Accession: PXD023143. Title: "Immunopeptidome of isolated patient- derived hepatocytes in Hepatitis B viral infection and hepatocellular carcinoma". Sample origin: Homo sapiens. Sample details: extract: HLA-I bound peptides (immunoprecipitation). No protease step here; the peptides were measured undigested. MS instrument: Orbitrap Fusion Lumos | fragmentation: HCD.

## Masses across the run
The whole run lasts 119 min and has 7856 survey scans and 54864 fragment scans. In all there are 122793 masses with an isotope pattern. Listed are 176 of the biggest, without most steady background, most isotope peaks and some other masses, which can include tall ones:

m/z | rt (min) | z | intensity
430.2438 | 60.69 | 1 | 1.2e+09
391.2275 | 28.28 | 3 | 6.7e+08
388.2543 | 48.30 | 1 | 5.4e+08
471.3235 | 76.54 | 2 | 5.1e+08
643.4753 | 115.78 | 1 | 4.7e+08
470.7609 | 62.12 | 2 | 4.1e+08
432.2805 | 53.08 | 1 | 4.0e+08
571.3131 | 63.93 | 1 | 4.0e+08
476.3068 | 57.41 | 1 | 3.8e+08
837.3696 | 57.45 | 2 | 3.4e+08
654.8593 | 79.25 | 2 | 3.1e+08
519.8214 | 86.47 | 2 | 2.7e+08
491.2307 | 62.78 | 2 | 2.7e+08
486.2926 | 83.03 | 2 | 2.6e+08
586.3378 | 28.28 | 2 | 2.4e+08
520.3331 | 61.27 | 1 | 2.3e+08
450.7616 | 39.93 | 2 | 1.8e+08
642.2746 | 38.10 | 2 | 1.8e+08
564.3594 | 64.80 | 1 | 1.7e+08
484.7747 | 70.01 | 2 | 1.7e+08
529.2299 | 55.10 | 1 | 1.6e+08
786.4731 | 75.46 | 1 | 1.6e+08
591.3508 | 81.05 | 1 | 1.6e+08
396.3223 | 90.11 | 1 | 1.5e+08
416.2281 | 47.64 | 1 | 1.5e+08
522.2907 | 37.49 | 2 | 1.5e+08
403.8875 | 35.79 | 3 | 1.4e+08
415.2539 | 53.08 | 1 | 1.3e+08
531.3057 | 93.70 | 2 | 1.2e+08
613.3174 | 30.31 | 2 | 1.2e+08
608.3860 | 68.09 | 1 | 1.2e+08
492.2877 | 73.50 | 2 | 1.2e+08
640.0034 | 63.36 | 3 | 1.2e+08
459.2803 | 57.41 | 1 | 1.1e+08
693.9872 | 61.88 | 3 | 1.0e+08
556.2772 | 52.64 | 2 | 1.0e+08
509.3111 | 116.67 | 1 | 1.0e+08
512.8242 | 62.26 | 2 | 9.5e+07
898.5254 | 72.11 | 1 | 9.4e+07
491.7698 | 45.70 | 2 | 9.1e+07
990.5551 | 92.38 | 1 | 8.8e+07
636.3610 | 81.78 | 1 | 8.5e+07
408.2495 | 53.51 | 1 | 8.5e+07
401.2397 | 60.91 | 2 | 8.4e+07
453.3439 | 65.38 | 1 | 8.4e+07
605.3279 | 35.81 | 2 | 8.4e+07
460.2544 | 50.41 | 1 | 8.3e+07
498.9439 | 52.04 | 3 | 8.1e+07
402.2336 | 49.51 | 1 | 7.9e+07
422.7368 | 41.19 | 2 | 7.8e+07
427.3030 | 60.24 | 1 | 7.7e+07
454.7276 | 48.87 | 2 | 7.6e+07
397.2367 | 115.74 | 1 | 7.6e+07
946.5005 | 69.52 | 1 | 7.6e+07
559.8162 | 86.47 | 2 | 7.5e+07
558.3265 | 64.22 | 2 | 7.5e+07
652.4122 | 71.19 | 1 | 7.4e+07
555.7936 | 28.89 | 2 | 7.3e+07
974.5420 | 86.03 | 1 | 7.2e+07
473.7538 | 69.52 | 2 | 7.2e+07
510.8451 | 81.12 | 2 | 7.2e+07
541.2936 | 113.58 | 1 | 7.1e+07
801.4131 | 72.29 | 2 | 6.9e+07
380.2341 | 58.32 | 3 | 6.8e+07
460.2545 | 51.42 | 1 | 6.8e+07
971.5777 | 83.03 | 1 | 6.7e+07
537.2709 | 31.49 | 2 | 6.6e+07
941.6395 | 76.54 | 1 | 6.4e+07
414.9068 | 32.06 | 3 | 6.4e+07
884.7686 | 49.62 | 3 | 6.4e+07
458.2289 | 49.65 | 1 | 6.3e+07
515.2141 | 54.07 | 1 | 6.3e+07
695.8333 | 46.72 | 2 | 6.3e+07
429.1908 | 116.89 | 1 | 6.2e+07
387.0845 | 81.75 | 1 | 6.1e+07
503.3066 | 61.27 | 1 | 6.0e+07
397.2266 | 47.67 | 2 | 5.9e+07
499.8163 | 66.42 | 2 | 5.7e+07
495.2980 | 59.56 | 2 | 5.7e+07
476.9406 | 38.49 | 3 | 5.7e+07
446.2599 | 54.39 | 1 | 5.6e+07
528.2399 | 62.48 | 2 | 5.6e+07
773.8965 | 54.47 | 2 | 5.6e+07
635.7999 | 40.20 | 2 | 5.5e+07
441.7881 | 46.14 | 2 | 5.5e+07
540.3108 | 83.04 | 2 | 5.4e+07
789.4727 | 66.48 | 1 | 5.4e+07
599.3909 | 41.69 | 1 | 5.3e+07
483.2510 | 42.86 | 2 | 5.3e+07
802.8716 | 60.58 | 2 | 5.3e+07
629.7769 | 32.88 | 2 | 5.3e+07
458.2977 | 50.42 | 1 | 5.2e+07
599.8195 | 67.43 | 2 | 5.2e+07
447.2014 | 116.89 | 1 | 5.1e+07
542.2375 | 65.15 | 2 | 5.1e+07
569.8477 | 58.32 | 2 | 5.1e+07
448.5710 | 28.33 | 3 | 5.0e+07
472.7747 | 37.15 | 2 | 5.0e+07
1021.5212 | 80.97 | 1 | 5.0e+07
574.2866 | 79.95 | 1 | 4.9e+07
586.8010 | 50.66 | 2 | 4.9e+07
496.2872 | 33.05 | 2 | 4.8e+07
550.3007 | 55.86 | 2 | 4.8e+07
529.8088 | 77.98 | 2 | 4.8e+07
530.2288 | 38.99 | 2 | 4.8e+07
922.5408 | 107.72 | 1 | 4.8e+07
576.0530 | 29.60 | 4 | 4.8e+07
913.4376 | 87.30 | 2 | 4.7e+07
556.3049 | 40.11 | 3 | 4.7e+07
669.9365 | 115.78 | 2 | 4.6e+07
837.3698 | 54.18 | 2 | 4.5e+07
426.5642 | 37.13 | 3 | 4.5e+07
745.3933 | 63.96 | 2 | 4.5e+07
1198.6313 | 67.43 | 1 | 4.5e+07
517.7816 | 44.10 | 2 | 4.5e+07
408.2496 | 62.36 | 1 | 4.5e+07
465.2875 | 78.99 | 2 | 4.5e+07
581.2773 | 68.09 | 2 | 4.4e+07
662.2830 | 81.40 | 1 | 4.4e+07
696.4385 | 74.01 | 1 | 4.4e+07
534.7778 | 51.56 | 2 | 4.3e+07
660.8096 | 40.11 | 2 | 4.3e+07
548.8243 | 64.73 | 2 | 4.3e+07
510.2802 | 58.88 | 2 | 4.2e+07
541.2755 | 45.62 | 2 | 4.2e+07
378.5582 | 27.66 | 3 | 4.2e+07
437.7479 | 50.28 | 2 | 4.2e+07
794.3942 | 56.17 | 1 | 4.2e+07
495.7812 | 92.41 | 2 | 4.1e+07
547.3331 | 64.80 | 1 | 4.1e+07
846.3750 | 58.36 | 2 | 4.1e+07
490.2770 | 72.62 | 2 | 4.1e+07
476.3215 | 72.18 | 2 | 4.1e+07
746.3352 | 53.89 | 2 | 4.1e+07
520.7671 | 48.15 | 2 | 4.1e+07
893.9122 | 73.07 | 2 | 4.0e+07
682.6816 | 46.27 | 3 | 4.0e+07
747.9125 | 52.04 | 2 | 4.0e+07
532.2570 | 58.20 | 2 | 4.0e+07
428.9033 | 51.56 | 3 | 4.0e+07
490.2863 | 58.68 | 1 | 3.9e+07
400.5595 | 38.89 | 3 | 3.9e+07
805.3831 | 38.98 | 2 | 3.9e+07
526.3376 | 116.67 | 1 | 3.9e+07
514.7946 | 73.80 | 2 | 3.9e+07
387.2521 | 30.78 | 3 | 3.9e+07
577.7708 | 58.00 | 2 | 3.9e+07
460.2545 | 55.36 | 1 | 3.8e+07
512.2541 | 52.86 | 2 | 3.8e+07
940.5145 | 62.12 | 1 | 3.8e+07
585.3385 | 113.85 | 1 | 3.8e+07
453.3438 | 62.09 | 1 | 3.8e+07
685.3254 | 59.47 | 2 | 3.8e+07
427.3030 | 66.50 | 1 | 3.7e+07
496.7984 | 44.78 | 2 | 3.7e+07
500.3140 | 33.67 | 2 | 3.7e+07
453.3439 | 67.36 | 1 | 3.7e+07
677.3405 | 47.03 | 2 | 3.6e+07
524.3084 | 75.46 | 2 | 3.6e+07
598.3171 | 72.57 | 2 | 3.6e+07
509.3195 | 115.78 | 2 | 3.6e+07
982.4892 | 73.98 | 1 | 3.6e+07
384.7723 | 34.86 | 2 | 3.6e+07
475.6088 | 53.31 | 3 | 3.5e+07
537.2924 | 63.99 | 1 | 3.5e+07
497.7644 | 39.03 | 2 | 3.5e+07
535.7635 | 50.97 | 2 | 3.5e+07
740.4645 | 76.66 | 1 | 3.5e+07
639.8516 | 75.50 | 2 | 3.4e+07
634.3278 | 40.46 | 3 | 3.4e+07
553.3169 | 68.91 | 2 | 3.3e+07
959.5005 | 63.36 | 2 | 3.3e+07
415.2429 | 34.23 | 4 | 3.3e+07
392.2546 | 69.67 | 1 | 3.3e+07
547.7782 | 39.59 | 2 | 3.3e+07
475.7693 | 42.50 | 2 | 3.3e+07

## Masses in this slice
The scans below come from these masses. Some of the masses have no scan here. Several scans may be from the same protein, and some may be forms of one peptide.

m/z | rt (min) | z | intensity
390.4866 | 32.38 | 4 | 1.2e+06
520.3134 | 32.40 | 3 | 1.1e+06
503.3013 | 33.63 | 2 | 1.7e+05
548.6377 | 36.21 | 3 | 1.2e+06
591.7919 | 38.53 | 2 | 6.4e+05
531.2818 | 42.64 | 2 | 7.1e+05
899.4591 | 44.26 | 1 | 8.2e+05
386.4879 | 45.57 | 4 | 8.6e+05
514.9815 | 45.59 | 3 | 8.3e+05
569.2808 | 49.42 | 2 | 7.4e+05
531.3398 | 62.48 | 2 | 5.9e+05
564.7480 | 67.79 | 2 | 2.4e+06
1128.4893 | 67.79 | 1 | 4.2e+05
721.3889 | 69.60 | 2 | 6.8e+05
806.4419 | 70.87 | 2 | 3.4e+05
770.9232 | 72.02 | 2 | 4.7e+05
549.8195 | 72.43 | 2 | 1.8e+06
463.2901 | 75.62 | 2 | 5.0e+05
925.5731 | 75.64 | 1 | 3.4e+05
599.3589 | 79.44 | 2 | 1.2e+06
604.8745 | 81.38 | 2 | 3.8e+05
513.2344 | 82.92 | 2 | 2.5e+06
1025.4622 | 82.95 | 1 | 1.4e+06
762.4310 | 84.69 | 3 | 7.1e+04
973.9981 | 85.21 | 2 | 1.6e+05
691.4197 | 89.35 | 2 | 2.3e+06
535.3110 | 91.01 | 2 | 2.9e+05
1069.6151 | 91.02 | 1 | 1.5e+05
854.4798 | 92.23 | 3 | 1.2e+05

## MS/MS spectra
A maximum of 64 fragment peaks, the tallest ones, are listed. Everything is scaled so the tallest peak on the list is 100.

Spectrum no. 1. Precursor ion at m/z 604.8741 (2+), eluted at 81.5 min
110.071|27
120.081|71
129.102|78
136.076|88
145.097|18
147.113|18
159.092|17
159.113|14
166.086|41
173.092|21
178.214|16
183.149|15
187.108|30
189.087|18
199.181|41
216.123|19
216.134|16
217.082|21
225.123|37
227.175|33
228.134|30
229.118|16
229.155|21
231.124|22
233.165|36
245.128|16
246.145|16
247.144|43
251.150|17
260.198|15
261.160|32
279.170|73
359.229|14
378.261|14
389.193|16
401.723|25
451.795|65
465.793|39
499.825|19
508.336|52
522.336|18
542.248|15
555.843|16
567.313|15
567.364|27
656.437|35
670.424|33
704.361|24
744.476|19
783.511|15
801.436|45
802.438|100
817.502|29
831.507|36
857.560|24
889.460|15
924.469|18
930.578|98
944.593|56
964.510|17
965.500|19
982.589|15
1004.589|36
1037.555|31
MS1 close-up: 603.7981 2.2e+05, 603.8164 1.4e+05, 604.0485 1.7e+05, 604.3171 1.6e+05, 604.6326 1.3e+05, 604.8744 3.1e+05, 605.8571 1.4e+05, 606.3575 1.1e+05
Ion assignments:
166.09	y(1)
279.17	y(2)
187.11	b(2)
670.42	b(6)
817.50	b(7)
930.58	b(8)
465.79	b(8) 2+
522.34	b(9) 2+
261.16	y(2)-H2O
159.11	a(2)
120.08	imm F
Plausible peptides: {"VSKKNIFLLF": 0.99}

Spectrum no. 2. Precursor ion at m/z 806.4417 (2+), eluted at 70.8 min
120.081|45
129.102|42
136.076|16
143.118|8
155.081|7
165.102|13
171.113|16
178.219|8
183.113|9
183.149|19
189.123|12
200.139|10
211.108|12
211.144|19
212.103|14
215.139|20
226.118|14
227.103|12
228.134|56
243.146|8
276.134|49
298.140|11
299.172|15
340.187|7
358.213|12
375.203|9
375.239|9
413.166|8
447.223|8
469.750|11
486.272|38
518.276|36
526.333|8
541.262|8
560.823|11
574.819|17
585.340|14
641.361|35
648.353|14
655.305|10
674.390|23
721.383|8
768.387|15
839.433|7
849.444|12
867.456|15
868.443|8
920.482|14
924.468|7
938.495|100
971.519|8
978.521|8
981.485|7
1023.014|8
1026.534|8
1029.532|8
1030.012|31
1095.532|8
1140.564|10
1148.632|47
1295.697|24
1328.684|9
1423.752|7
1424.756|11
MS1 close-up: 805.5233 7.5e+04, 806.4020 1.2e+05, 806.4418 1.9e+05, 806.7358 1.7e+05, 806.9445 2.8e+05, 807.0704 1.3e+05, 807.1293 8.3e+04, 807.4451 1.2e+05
Ion assignments:
189.12	y(2)
674.39	y(6)
971.52	y(9)
1328.68	y(12)
721.38	y(13) 2+
171.11	b(2)
526.33	b(5)
641.36	b(6)
867.46	b(8)
938.50	b(9)
469.75	b(9) 2+
518.28	b(10) 2+
1148.63	b(11)
574.82	b(11) 2+
1295.70	b(12)
648.35	b(12) 2+
1423.75	b(13)
299.17	y(3)-H2O
447.22	y(4)-NH3
849.44	b(8)-H2O
920.48	b(9)-H2O
143.12	a(2)
183.15	PI-CO internal
200.14	IN-CO internal
211.14	PI internal
227.10	PE internal
228.13	IN internal
243.15	NK internal
276.13	FQ internal
298.14	PEA internal
358.21	PIF internal
375.20	FQV internal
413.17	DPEA internal
486.27	PIFQ internal
585.34	PIFQV internal
120.08	imm F
1424.76	b(13) isotope
Plausible peptides: {"VAINKDPEAPIFQVA": 0.99}

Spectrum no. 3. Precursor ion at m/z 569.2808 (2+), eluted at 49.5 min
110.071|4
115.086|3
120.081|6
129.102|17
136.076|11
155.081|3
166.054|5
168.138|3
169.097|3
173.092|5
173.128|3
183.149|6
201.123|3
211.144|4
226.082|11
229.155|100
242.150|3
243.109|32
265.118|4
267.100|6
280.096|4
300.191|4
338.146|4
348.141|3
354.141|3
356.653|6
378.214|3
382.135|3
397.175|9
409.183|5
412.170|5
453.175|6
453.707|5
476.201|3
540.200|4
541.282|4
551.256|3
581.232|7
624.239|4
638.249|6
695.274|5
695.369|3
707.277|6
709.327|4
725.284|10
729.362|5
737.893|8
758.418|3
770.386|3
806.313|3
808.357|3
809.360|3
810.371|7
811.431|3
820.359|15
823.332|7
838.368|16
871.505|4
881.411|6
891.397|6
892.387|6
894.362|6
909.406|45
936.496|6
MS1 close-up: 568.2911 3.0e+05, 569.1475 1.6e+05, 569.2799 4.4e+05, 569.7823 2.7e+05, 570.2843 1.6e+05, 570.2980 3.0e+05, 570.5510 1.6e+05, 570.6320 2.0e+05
Ion assignments:
229.16	y(2)
300.19	y(3)
338.15	b(3)
409.18	b(4)
638.25	b(6)
725.28	b(7)
838.37	b(8)
909.41	b(9)
211.14	y(2)-H2O
707.28	b(7)-H2O
354.14	b(7)-H2O 2+
820.36	b(8)-H2O
891.40	b(9)-H2O
892.39	b(9)-NH3
173.09	a(2)
810.37	a(8)
881.41	a(9)
169.10	AP internal
173.13	SL-CO internal
201.12	SL internal
110.07	imm H
Plausible peptides: {"AEHANDSLAPI": 0.99}

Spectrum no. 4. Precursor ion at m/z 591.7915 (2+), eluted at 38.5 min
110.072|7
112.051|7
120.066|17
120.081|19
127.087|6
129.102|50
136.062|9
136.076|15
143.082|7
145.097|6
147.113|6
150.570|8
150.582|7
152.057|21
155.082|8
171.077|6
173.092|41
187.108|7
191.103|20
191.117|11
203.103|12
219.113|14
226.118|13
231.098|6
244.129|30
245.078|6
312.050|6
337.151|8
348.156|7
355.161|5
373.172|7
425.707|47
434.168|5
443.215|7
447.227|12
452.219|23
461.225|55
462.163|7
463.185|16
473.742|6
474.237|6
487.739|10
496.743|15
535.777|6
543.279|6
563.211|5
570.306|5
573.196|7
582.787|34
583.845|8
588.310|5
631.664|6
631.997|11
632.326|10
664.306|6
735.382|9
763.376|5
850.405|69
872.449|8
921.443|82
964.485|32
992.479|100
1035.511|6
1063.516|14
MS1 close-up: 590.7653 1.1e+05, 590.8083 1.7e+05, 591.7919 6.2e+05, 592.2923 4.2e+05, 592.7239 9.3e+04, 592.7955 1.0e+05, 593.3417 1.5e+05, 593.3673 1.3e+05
Ion assignments:
120.07	y(1)
191.10	y(2)
187.11	b(2)
588.31	b(6)
735.38	b(7)
850.41	b(8)
425.71	b(8) 2+
921.44	b(9)
461.23	b(9) 2+
992.48	b(10)
496.74	b(10) 2+
1063.52	b(11)
173.09	y(2)-H2O
244.13	y(3)-H2O
452.22	b(9)-H2O 2+
487.74	b(10)-H2O 2+
964.49	a(10)
582.79	parent-H2O 2+
143.08	AA internal
120.08	imm F
Plausible peptides: {"SVRGTSFDAAAT": 0.99}

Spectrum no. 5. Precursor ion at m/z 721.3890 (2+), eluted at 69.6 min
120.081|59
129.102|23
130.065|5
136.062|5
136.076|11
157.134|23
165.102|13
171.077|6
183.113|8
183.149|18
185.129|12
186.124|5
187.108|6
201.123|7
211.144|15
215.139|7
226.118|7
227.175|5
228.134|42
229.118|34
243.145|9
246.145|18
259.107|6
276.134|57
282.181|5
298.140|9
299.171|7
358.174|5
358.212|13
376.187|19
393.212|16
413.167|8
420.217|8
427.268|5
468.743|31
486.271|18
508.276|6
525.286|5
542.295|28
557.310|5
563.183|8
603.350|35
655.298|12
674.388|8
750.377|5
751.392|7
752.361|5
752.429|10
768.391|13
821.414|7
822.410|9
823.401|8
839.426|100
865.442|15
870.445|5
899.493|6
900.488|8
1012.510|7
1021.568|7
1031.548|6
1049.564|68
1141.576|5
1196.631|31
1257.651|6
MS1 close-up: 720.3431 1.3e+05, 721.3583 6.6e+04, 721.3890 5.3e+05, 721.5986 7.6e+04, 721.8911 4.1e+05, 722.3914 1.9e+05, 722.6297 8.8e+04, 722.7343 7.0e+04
Ion assignments:
246.15	y(2)
393.21	y(3)
603.35	y(5)
674.39	y(6)
900.49	y(8)
1257.65	y(11)
185.13	b(2)
299.17	b(3)
427.27	b(4)
542.30	b(5)
768.39	b(7)
839.43	b(8)
420.22	b(8) 2+
468.74	b(9) 2+
1049.56	b(10)
525.29	b(10) 2+
1196.63	b(11)
228.13	y(2)-H2O
229.12	y(2)-NH3
376.19	y(3)-NH3
750.38	b(7)-H2O
821.41	b(8)-H2O
1031.55	b(10)-H2O
157.13	a(2)
1021.57	a(10)
183.15	PI-CO internal
211.14	PI internal
243.15	NK internal
276.13	FQ internal
282.18	API internal
298.14	PEA internal
358.17	NKD internal
358.21	PIF internal
413.17	DPEA internal
486.27	PIFQ internal
508.28	PEAPI internal
120.08	imm F
Plausible peptides: {"AINKDPEAPIFQV": 0.99}

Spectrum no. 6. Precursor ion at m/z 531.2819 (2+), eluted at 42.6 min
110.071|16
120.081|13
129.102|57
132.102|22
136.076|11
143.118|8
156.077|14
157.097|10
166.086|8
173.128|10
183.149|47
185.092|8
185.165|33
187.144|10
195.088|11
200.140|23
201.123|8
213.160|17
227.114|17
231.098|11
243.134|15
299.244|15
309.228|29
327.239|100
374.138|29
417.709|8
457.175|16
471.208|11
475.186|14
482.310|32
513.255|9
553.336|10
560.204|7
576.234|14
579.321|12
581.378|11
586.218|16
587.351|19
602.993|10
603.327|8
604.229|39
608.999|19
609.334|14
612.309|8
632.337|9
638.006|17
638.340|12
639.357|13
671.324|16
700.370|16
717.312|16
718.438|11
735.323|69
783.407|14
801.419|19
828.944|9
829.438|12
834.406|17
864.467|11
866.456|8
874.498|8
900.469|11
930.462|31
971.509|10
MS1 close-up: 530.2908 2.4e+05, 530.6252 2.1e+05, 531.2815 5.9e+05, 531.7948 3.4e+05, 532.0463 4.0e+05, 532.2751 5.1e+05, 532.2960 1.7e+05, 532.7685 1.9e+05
Ion assignments:
132.10	y(1)
735.32	y(6)
327.24	b(3)
553.34	b(5)
700.37	b(6)
801.42	b(7)
930.46	b(8)
243.13	y(2)-H2O
671.32	y(6)-CH4SO
717.31	y(6)-H2O
309.23	b(3)-H2O
783.41	b(7)-H2O
299.24	a(3)
374.14	PEM(+15.99) internal
475.19	PEM(+15.99)T internal
604.23	PEM(+15.99)TE internal
Plausible peptides: {"KVVPEM(+15.99)TEI": 0.99}

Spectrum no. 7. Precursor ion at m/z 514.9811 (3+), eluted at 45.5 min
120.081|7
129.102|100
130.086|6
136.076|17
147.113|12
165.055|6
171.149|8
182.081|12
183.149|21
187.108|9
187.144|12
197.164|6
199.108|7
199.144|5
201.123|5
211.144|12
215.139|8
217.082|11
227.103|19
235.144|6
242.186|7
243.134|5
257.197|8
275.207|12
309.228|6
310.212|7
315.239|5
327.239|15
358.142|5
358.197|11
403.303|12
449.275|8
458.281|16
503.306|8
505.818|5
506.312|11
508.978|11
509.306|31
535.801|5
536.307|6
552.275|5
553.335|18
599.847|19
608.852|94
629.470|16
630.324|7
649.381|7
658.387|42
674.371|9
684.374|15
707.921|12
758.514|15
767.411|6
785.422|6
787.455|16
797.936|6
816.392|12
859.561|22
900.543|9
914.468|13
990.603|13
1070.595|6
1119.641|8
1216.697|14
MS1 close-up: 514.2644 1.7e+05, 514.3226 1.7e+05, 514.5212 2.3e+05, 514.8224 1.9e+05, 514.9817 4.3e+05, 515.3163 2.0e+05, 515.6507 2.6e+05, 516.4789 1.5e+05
Against scan 6, the neutral mass is about 481.37 Da heavier. The peaks in common include that scan's b(3) and b(5). Moved by the same mass: scan 6's y(6) to 1216.70 (y(10) here).
Ion assignments:
147.11	y(1)
275.21	y(2)
403.30	y(3)
629.47	y(5)
315.24	y(5) 2+
758.51	y(6)
859.56	y(7)
990.60	y(8)
1119.64	y(9)
1216.70	y(10)
608.85	y(10) 2+
658.39	y(11) 2+
707.92	y(12) 2+
327.24	b(3)
553.34	b(5)
684.37	b(6)
785.42	b(7)
914.47	b(8)
129.10	y(1)-H2O
130.09	y(1)-NH3
257.20	y(2)-H2O
599.85	y(10)-H2O 2+
649.38	y(11)-H2O 2+
211.14	b(2)-NH3
309.23	b(3)-H2O
310.21	b(3)-NH3
536.31	b(5)-NH3
767.41	b(7)-H2O
508.98	parent-H2O 3+
509.31	parent-NH3 3+
171.15	VV-CO internal
199.11	PE-CO internal
199.14	VV internal
215.14	EI-CO internal
227.10	PE internal
242.19	LK internal
243.13	EI internal
358.14	PEM internal
Plausible peptides: {"KVVPEMTEILKKK": 0.99}

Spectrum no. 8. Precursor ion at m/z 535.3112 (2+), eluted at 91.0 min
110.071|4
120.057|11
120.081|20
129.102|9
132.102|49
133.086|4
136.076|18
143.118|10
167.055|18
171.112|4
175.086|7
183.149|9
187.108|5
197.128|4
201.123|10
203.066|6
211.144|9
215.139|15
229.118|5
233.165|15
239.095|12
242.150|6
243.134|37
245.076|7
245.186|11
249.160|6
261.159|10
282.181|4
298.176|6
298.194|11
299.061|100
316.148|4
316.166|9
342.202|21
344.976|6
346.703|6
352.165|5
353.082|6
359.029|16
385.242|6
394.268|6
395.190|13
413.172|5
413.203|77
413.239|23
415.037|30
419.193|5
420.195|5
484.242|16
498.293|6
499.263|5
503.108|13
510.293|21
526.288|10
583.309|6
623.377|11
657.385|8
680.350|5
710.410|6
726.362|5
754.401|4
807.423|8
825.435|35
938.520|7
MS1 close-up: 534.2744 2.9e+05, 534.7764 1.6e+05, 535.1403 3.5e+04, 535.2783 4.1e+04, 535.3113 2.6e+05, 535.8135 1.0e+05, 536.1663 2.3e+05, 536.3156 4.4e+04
Ion assignments:
132.10	y(1)
245.19	y(2)
657.39	y(6)
243.13	b(2)
342.20	b(3)
413.24	b(4)
510.29	b(5)
623.38	b(6)
710.41	b(7)
825.44	b(8)
938.52	b(9)
807.42	b(8)-H2O
215.14	a(2)
385.24	a(4)
282.18	API internal
298.18	PIS internal
316.15	ISD internal
413.20	PISD internal
526.29	PISDI internal
Plausible peptides: {"LEVAPISDII": 0.99}

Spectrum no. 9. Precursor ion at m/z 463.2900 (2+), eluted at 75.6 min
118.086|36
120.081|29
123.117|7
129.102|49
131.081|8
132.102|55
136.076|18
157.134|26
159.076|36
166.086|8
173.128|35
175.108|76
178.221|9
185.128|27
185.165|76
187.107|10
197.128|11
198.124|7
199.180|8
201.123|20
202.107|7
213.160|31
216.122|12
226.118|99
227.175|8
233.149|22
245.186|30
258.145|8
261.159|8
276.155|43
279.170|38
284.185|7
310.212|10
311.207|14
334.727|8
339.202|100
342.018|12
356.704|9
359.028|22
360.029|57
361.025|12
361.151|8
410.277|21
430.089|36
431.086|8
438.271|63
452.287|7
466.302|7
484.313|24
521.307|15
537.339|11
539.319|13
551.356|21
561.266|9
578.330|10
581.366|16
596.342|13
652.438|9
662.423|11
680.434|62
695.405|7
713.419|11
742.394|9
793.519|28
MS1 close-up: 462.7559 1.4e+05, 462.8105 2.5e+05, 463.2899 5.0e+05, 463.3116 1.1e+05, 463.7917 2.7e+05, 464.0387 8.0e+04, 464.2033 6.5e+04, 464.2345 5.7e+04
Ion assignments:
118.09	y(1)
175.11	y(2)
276.16	y(3)
713.42	y(7)
213.16	b(2)
310.21	b(3)
438.27	b(4)
551.36	b(5)
258.15	y(3)-H2O
695.41	y(7)-H2O
185.17	a(2)
410.28	a(4)
339.20	LPQ internal
452.29	LPQI internal
539.32	PQIVT internal
596.34	PQIVTG internal
Plausible peptides: {"VLPQIVTGV": 0.99}

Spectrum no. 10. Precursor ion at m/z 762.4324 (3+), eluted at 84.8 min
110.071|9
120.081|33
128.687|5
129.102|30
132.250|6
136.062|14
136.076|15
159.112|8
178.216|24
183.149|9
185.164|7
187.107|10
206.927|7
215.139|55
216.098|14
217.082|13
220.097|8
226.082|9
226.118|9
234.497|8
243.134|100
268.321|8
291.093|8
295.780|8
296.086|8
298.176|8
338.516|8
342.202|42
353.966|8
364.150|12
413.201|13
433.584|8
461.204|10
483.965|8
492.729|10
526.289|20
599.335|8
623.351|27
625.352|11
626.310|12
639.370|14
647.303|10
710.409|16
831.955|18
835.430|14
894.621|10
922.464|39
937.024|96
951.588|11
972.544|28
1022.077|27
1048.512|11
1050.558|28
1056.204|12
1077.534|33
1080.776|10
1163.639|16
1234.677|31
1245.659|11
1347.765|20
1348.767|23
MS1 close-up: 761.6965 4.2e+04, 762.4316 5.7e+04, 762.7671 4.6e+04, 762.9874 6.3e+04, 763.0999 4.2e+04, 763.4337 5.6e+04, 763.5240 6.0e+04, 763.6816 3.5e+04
Relative to scan 8, this peptide measures about 1215.67 Da heavier. The peaks in common include that scan's b(2), b(3) and b(7). Shifted by that mass: scan 8's y(1) to 1347.77 (y(12) here).
Ion assignments:
623.35	y(5)
835.43	y(7)
922.46	y(8)
1050.56	y(9)
1163.64	y(10)
1234.68	y(11)
1347.77	y(12)
937.02	y(17) 2+
972.54	y(18) 2+
1022.08	y(19) 2+
243.13	b(2)
342.20	b(3)
710.41	b(7)
215.14	a(2)
217.08	DT internal
298.18	PIS internal
364.15	DTF internal
413.20	PISD internal
461.20	PDTF internal
526.29	PISDI internal
639.37	PISDII internal
120.08	imm F
1348.77	y(12) isotope
Plausible peptides: {"LEVAPISDIIAIKSPDTFVRT": 0.99}

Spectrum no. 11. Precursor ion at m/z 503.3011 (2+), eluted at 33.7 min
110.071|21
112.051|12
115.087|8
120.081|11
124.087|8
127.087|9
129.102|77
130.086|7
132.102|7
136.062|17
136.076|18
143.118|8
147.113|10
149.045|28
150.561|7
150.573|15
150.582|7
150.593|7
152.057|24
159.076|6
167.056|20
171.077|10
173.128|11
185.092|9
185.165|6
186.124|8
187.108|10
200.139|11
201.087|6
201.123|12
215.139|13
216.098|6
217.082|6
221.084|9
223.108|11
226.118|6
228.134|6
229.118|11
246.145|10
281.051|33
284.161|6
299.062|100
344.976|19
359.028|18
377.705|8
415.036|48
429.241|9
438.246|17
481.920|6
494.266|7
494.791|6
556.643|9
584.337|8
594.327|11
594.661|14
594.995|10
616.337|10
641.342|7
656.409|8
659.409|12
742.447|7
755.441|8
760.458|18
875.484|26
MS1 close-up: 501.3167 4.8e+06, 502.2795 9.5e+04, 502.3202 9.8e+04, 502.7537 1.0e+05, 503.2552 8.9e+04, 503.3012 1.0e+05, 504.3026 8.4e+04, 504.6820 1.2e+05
Ion assignments:
132.10	y(1)
246.15	y(2)
659.41	b(6)
760.46	b(7)
228.13	y(2)-H2O
229.12	y(2)-NH3
742.45	b(7)-H2O
429.24	b(8)-NH3 2+
494.79	parent-NH3 2+
Plausible peptides: {"KSKTTITNL": 0.90}

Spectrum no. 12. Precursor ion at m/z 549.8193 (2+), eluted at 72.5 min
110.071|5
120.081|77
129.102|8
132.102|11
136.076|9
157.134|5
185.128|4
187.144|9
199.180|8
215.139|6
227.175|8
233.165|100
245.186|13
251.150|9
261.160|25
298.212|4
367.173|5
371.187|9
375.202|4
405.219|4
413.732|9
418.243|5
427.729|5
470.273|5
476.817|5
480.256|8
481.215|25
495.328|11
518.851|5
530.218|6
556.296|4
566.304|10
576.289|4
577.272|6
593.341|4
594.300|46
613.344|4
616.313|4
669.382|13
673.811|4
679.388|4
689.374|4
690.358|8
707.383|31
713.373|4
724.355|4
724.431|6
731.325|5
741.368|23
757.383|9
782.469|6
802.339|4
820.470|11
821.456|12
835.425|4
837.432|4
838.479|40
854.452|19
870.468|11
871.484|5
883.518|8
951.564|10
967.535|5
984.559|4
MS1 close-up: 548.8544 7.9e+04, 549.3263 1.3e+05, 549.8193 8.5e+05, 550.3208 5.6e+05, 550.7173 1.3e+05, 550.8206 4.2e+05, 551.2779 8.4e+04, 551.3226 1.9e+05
Ion assignments:
132.10	y(1)
245.19	y(2)
495.33	y(4)
724.43	y(6)
838.48	y(7)
951.56	y(8)
261.16	b(2)
375.20	b(3)
741.37	b(6)
371.19	b(6) 2+
854.45	b(7)
427.73	b(7) 2+
967.54	b(8)
227.18	y(2)-H2O
820.47	y(7)-H2O
821.46	y(7)-NH3
837.43	b(7)-NH3
233.17	a(2)
713.37	a(6)
251.15	HI internal
367.17	TQH internal
480.26	TQHI internal
481.22	NTQH internal
110.07	imm H
120.08	imm F
Plausible peptides: {"FLNTQHILL": 0.99}

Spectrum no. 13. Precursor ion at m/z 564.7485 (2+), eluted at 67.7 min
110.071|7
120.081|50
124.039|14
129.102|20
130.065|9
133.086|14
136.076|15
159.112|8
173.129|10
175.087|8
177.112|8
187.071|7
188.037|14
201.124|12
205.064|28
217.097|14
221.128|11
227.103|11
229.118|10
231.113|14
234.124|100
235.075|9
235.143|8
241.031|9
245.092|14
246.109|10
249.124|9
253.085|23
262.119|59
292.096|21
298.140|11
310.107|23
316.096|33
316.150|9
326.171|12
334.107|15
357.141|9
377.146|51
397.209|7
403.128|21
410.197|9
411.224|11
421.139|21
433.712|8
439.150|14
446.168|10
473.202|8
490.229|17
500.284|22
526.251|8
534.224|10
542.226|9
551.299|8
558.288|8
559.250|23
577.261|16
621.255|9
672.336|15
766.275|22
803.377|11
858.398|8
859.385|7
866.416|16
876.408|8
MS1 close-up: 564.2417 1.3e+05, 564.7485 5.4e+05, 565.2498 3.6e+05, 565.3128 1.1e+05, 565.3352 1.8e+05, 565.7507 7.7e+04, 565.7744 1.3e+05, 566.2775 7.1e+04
Ion assignments:
253.09	y(2)
310.11	y(3)
439.15	y(4)
262.12	b(2)
377.15	b(3)
490.23	b(4)
577.26	b(5)
876.41	b(8)
235.08	y(2)-H2O
246.11	y(3)-CH4SO
292.10	y(3)-H2O
421.14	y(4)-H2O
534.22	y(5)-H2O
621.26	y(6)-H2O
803.38	y(8)-CH4SO
245.09	b(2)-NH3
473.20	b(4)-NH3
559.25	b(5)-H2O
672.34	b(6)-H2O
858.40	b(8)-H2O
859.39	b(8)-NH3
234.12	a(2)
173.13	LS-CO internal
187.07	EG internal
201.12	LS internal
205.06	GM(+15.99) internal
229.12	DL internal
298.14	DLS-H2O internal
316.10	EGM(+15.99)-H2O internal
316.15	DLS internal
334.11	EGM(+15.99) internal
120.08	imm F
Plausible peptides: {"NFDLSIEGM(+15.99)S": 0.99}

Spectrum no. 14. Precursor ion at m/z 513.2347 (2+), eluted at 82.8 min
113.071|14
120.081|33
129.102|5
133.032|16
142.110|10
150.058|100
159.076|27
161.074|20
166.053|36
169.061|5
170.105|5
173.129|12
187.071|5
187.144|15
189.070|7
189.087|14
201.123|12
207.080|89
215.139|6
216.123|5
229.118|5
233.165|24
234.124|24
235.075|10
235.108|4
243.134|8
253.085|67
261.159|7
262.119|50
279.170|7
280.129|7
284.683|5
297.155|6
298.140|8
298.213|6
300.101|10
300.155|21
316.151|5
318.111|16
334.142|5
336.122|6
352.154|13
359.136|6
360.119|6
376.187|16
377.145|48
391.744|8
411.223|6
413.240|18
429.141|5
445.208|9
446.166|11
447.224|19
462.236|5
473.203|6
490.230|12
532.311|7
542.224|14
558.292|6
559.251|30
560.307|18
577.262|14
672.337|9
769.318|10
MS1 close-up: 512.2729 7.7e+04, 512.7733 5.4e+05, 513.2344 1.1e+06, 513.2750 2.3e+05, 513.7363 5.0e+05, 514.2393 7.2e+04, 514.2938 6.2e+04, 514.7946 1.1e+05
Against scan 13, this peptide measures about 103.03 Da lighter. The peaks in common include scan 13's b(2), b(3), b(4) and b(5). Moved by the same mass: that scan's y(2) to 150.06 (y(1) here), y(3) to 207.08 (y(2) here), y(4) to 336.12 (y(3) here).
Ion assignments:
150.06	y(1)
207.08	y(2)
336.12	y(3)
262.12	b(2)
377.15	b(3)
490.23	b(4)
577.26	b(5)
189.07	y(2)-H2O
318.11	y(3)-H2O
359.14	b(3)-H2O
360.12	b(3)-NH3
473.20	b(4)-NH3
559.25	b(5)-H2O
672.34	b(6)-H2O
234.12	a(2)
462.24	a(4)
159.08	EG-CO internal
169.06	EG-H2O internal
173.13	LS-CO internal
187.07	EG internal
201.12	LS internal
215.14	IE-CO internal
229.12	DL internal
243.13	IE internal
298.14	DLS-H2O internal
300.16	IEG internal
316.15	DLS internal
376.19	FDL internal
120.08	imm F
Plausible peptides: {"NFDLSIEGM": 0.99}

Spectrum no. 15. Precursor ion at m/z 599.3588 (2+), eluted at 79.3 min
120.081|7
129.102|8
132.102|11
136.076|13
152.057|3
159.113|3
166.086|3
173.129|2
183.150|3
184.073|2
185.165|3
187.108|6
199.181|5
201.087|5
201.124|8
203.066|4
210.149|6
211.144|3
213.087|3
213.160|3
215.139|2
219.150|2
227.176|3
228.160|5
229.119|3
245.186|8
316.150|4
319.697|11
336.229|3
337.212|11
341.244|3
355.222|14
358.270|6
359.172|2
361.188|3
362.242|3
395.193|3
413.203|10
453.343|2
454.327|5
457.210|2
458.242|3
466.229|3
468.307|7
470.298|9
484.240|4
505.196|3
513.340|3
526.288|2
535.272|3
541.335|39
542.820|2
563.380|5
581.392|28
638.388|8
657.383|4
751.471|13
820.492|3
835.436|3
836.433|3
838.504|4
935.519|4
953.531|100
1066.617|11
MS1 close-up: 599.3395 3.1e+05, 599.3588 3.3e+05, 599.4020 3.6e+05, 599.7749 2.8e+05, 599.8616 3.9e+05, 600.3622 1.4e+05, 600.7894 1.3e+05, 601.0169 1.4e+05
Compared with scan 8, the neutral mass is about 128.10 Da heavier. Recurring here: that scan's y(1), y(2) and y(6). Moved by the same mass: scan 8's b(3) to 470.30 (b(4) here), b(4) to 541.34 (b(5) here), b(5) to 638.39 (b(6) here), b(6) to 751.47 (b(7) here), b(7) to 838.50 (b(8) here).
Ion assignments:
132.10	y(1)
245.19	y(2)
657.38	y(6)
470.30	b(4)
541.34	b(5)
638.39	b(6)
319.70	b(6) 2+
751.47	b(7)
838.50	b(8)
953.53	b(9)
1066.62	b(10)
227.18	y(2)-H2O
820.49	b(8)-H2O
935.52	b(9)-H2O
513.34	a(5)
173.13	IS-CO internal
183.15	PI-CO internal
201.12	IS internal
203.07	SD internal
211.14	PI internal
229.12	EV internal
316.15	ISD internal
413.20	PISD internal
526.29	PISDI internal
Plausible peptides: {"KLEVAPISDII": 0.99}

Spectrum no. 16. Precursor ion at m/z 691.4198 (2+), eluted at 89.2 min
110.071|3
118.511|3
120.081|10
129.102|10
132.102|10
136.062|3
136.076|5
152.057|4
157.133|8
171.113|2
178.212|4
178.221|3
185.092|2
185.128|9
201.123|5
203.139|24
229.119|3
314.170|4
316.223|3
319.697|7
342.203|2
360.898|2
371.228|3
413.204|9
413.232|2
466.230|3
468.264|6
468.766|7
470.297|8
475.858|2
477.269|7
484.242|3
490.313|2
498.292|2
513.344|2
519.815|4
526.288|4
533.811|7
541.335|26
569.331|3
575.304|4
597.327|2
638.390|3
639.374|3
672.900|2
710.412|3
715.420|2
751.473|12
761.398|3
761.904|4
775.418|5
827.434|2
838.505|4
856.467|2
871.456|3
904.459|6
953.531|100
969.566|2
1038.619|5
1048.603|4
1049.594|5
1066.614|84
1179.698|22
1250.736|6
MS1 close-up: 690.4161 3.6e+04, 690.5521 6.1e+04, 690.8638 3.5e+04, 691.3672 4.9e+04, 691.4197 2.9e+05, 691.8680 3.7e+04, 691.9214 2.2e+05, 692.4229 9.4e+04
Against scan 15, this peptide measures about 184.12 Da heavier. The peaks in common include scan 15's b(5), b(6), b(6) 2+, b(7), b(8), b(9), b(10) and y(1).
Ion assignments:
132.10	y(1)
203.14	y(2)
316.22	y(3)
371.23	b(3)
470.30	b(4)
541.34	b(5)
638.39	b(6)
319.70	b(6) 2+
751.47	b(7)
838.51	b(8)
953.53	b(9)
477.27	b(9) 2+
1066.61	b(10)
533.81	b(10) 2+
1179.70	b(11)
1250.74	b(12)
185.13	y(2)-H2O
468.26	b(9)-H2O 2+
1048.60	b(10)-H2O
1049.59	b(10)-NH3
1038.62	a(10)
171.11	VA internal
201.12	IS internal
229.12	EV internal
342.20	LEV internal
413.20	PISD internal
526.29	PISDI internal
639.37	PISDII internal
468.77	b(9)-H2O 2+ isotope
Plausible peptides: {"KLEVAPISDIIAI": 0.99}

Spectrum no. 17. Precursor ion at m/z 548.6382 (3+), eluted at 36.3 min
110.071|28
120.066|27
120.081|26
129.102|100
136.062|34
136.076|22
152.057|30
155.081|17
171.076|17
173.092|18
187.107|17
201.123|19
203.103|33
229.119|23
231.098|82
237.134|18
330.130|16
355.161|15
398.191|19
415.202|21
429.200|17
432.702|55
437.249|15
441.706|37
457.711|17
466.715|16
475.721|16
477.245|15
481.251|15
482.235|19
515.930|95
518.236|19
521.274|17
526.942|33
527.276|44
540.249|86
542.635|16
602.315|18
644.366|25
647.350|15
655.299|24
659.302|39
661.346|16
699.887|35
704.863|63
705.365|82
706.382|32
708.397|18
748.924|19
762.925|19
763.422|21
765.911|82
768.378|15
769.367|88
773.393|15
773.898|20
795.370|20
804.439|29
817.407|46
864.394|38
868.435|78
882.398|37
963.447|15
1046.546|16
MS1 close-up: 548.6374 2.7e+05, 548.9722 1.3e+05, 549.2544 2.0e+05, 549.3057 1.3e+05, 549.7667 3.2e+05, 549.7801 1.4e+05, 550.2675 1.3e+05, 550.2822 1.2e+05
Ion assignments:
120.07	y(1)
817.41	y(7)
1046.55	y(9)
644.37	y(11) 2+
708.40	y(12) 2+
765.91	y(13) 2+
229.12	b(2)
706.38	b(12) 2+
762.93	b(13) 2+
699.89	y(12)-NH3 2+
201.12	a(2)
542.64	parent-H2O 3+
763.42	b(13) 2+ isotope
Plausible peptides: {"LDQKLTKSDRPELT": 0.99}

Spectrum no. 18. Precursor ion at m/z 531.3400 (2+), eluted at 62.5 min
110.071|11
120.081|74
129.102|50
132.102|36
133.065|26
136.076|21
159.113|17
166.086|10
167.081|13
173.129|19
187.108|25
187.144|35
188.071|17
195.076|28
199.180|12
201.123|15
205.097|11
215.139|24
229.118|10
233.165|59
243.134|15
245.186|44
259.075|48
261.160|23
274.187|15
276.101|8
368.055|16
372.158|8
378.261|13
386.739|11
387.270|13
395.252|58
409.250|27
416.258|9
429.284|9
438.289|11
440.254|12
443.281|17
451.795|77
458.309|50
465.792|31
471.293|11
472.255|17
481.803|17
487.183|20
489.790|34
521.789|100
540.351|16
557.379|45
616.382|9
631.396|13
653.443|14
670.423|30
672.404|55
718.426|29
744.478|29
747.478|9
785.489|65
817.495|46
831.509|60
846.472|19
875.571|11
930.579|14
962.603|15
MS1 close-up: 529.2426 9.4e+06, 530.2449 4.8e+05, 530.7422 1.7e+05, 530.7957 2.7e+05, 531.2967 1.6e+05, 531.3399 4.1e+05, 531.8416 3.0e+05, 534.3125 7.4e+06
Relative to scan 1, the neutral mass is about 147.07 Da lighter. The peaks in common include scan 1's b(2), b(6), b(7), b(8) and b(8) 2+. Moved by the same mass: scan 1's y(2) to 132.10 (y(1) here).
Ion assignments:
132.10	y(1)
245.19	y(2)
747.48	y(6)
875.57	y(7)
438.29	y(7) 2+
962.60	y(8)
481.80	y(8) 2+
187.11	b(2)
670.42	b(6)
817.50	b(7)
409.25	b(7) 2+
930.58	b(8)
465.79	b(8) 2+
159.11	a(2)
120.08	imm F
Plausible peptides: {"VSKKNIFLL": 0.99}
Further peaks fit a co-eluting peptide: QM(+15.99)LDVAIRV (2+, m/z 530.79): y(2) 274.19, b(2) 276.10, y(3) 387.27, y(4) 458.31, y(5) 557.38, y(6) 672.40, y(7) 785.49

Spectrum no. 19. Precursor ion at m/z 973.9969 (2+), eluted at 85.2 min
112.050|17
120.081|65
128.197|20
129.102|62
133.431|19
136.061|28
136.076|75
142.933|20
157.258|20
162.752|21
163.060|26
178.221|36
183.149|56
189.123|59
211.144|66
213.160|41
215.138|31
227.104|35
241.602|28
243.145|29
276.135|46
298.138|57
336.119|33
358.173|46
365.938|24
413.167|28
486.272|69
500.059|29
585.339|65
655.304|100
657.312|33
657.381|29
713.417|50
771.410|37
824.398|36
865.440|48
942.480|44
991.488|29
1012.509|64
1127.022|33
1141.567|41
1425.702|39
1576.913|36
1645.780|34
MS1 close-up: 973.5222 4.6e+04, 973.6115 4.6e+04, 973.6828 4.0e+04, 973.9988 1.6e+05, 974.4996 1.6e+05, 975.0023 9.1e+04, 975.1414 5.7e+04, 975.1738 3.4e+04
Ion assignments:
189.12	y(2)
243.15	b(2)
358.17	b(3)
655.30	b(6)
865.44	b(8)
1012.51	b(9)
1425.70	b(13)
1645.78	b(15)
298.14	PEA internal
336.12	DYG internal
413.17	DPEA internal
486.27	PIFQ internal
585.34	PIFQV internal
120.08	imm F
136.08	imm Y
Plausible peptides: {"NKDPEAPIFQVADYGIVA": 0.90}

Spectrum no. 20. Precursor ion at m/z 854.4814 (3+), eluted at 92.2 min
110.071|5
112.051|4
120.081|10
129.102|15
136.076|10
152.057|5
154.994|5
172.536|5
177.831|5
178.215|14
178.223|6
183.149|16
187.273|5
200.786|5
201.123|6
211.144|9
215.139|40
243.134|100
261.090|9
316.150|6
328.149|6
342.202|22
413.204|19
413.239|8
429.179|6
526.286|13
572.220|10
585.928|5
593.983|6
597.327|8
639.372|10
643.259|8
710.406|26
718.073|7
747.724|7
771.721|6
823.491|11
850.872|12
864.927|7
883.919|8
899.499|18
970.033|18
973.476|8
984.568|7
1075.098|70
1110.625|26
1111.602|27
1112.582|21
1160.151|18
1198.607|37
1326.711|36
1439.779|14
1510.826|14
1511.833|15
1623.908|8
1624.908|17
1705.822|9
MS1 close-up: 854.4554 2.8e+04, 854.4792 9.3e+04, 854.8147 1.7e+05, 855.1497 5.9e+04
Relative to scan 10, this peptide measures about 276.15 Da heavier. Shared peaks include that scan's b(2), b(3) and b(7). Shifted by that mass: scan 10's y(5) to 899.50 (y(7) here), y(8) to 1198.61 (y(10) here), y(9) to 1326.71 (y(11) here), y(10) to 1439.78 (y(12) here), y(11) to 1510.83 (y(13) here).
Ion assignments:
899.50	y(7)
1198.61	y(10)
1326.71	y(11)
1439.78	y(12)
1510.83	y(13)
1623.91	y(14)
970.03	y(17) 2+
1075.10	y(19) 2+
1110.63	y(20) 2+
1160.15	y(21) 2+
243.13	b(2)
342.20	b(3)
413.24	b(4)
710.41	b(7)
215.14	a(2)
183.15	PI-CO internal
201.12	IS internal
211.14	PI internal
316.15	ISD internal
413.20	PISD internal
526.29	PISDI internal
639.37	PISDII internal
120.08	imm F
136.08	imm Y
1511.83	y(13) isotope
Plausible peptides: {"LEVAPISDIIAIKSPDTFVRTIY": 0.99}

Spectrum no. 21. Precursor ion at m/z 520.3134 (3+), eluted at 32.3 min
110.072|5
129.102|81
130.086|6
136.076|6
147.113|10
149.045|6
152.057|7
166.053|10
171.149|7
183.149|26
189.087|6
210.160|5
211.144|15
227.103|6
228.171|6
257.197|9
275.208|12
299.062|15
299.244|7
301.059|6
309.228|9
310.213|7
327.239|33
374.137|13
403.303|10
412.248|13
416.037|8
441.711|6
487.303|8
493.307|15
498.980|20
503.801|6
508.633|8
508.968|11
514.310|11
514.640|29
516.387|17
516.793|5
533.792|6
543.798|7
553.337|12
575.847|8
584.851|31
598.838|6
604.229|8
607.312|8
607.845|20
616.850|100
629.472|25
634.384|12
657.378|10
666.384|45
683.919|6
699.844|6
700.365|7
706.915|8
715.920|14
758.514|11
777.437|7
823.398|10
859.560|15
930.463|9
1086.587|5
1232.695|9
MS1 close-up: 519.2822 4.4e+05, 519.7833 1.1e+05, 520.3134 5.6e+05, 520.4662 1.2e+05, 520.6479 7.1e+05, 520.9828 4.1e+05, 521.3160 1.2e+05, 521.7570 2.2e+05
Relative to scan 7, this peptide measures about 16.00 Da heavier. Recurring here: scan 7's b(3), b(5), y(1), y(2), y(3), y(5), y(6) and y(7). Shifted by that mass, divided by the ion's charge: scan 7's b(6) to 700.37, b(8) to 930.46, y(10) to 1232.70, y(10) 2+ to 616.85, y(11) 2+ to 666.38.
Ion assignments:
147.11	y(1)
275.21	y(2)
403.30	y(3)
516.39	y(4)
629.47	y(5)
758.51	y(6)
859.56	y(7)
503.80	y(8) 2+
1232.70	y(10)
616.85	y(10) 2+
666.38	y(11) 2+
715.92	y(12) 2+
228.17	b(2)
327.24	b(3)
553.34	b(5)
700.37	b(6)
930.46	b(8)
706.92	b(12) 2+
129.10	y(1)-H2O
130.09	y(1)-NH3
257.20	y(2)-H2O
584.85	y(10)-CH4SO 2+
607.85	y(10)-H2O 2+
634.38	y(11)-CH4SO 2+
657.38	y(11)-H2O 2+
683.92	y(12)-CH4SO 2+
210.16	b(2)-H2O
211.14	b(2)-NH3
309.23	b(3)-H2O
310.21	b(3)-NH3
299.24	a(3)
498.98	parent-CH4SO 3+
514.31	parent-H2O 3+
514.64	parent-NH3 3+
227.10	PE internal
374.14	PEM(+15.99) internal
604.23	PEM(+15.99)TE internal
Plausible peptides: {"KVVPEM(+15.99)TEILKKK": 0.99}

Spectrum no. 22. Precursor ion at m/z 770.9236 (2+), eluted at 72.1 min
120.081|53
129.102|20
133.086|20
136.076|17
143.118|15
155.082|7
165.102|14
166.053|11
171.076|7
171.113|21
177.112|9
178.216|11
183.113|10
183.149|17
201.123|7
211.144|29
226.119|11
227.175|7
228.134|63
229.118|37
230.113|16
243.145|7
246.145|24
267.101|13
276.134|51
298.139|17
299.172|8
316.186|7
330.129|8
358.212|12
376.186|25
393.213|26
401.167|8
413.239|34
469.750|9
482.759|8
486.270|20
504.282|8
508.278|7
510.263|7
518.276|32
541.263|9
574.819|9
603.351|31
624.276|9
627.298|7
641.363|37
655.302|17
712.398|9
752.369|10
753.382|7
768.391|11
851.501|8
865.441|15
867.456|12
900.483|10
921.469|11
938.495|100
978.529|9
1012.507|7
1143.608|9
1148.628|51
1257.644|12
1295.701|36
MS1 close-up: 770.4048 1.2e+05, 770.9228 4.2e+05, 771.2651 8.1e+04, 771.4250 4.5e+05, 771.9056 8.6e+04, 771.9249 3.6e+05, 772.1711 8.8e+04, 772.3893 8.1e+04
Compared with scan 2, the neutral mass is about 71.04 Da lighter. Recurring here: scan 2's b(6), b(8), b(9), b(9) 2+, b(10) 2+, b(11), b(11) 2+ and b(12). Shifted by that mass: that scan's y(6) to 603.35 (y(5) here), y(9) to 900.48 (y(8) here), y(12) to 1257.64 (y(11) here).
Ion assignments:
246.15	y(2)
393.21	y(3)
603.35	y(5)
900.48	y(8)
1143.61	y(10)
1257.64	y(11)
171.11	b(2)
641.36	b(6)
867.46	b(8)
938.50	b(9)
469.75	b(9) 2+
518.28	b(10) 2+
1148.63	b(11)
574.82	b(11) 2+
1295.70	b(12)
228.13	y(2)-H2O
229.12	y(2)-NH3
376.19	y(3)-NH3
921.47	b(9)-NH3
143.12	a(2)
183.15	PI-CO internal
211.14	PI internal
243.15	NK internal
276.13	FQ internal
298.14	PEA internal
299.17	AIN internal
358.21	PIF internal
486.27	PIFQ internal
508.28	PEAPI internal
120.08	imm F
Plausible peptides: {"VAINKDPEAPIFQV": 0.99}

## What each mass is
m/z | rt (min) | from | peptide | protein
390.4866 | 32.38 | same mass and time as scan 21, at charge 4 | KVVPEM(+15.99)TEILKKK | ETFA
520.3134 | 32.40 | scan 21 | KVVPEM(+15.99)TEILKKK | ETFA
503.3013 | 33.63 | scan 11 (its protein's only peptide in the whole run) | KSKTTITNL | KIF16B (rests on one peptide)
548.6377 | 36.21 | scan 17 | LDQKLTKSDRPELT | ETFA
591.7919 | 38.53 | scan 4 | SVRGTSFDAAAT | ETFA
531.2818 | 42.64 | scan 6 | KVVPEM(+15.99)TEI | ETFA
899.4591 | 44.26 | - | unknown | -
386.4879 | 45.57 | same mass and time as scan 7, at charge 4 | KVVPEMTEILKKK | ETFA
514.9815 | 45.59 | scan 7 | KVVPEMTEILKKK | ETFA
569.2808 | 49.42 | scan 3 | AEHANDSLAPI | ETFA
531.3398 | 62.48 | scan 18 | VSKKNIFLL | ADAR
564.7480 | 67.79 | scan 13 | NFDLSIEGM(+15.99)S | BPI
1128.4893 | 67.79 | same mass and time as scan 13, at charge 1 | NFDLSIEGM(+15.99)S | BPI
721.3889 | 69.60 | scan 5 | AINKDPEAPIFQV | ETFA
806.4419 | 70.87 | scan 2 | VAINKDPEAPIFQVA | ETFA
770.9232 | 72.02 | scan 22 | VAINKDPEAPIFQV | ETFA
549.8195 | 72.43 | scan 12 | FLNTQHILL | SLC47A1 (or a close relative)
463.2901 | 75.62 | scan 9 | VLPQIVTGV | SLC47A1
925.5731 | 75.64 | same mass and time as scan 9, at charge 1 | VLPQIVTGV | SLC47A1
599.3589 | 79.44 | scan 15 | KLEVAPISDII | ETFA
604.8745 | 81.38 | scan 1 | VSKKNIFLLF | ADAR
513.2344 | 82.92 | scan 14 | NFDLSIEGM | BPI
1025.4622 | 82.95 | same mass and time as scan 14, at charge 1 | NFDLSIEGM | BPI
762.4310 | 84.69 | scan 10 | LEVAPISDIIAIKSPDTFVRT | ETFA
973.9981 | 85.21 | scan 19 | NKDPEAPIFQVADYGIVA | ETFA
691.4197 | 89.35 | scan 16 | KLEVAPISDIIAI | ETFA
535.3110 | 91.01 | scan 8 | LEVAPISDII | ETFA
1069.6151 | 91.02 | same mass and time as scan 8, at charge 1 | LEVAPISDII | ETFA
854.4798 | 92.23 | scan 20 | LEVAPISDIIAIKSPDTFVRTIY | ETFA

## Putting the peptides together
- Scans 1 and 18: 2 peptides of Double-stranded RNA-specific adenosine deaminase (ADAR, P55265). These scans cover residues 1156-1165 of its 1226 residues.
- Scans 2, 3, 4, 5, 6, 7, 8, 10, 15, 16, 17, 19, 20, 21 and 22: 14 peptides of Electron transfer flavoprotein subunit alpha, mitochondrial (ETFA, P13804). These scans cover residues 26-36, 126-149, 167-178, 200-213, 297-317 and 321-333 of its 333 residues.
- Scans 9 and 12: 2 peptides of Multidrug and toxin extrusion protein 1 (SLC47A1, Q96FL8). These scans cover residues 134-142 and 184-192 of its 570 residues. 1 of the peptides could also come from a close relative.
- Scans 13 and 14: 2 peptides of Bactericidal permeability-increasing protein (BPI, P17213). These scans cover residues 134-143 of its 487 residues.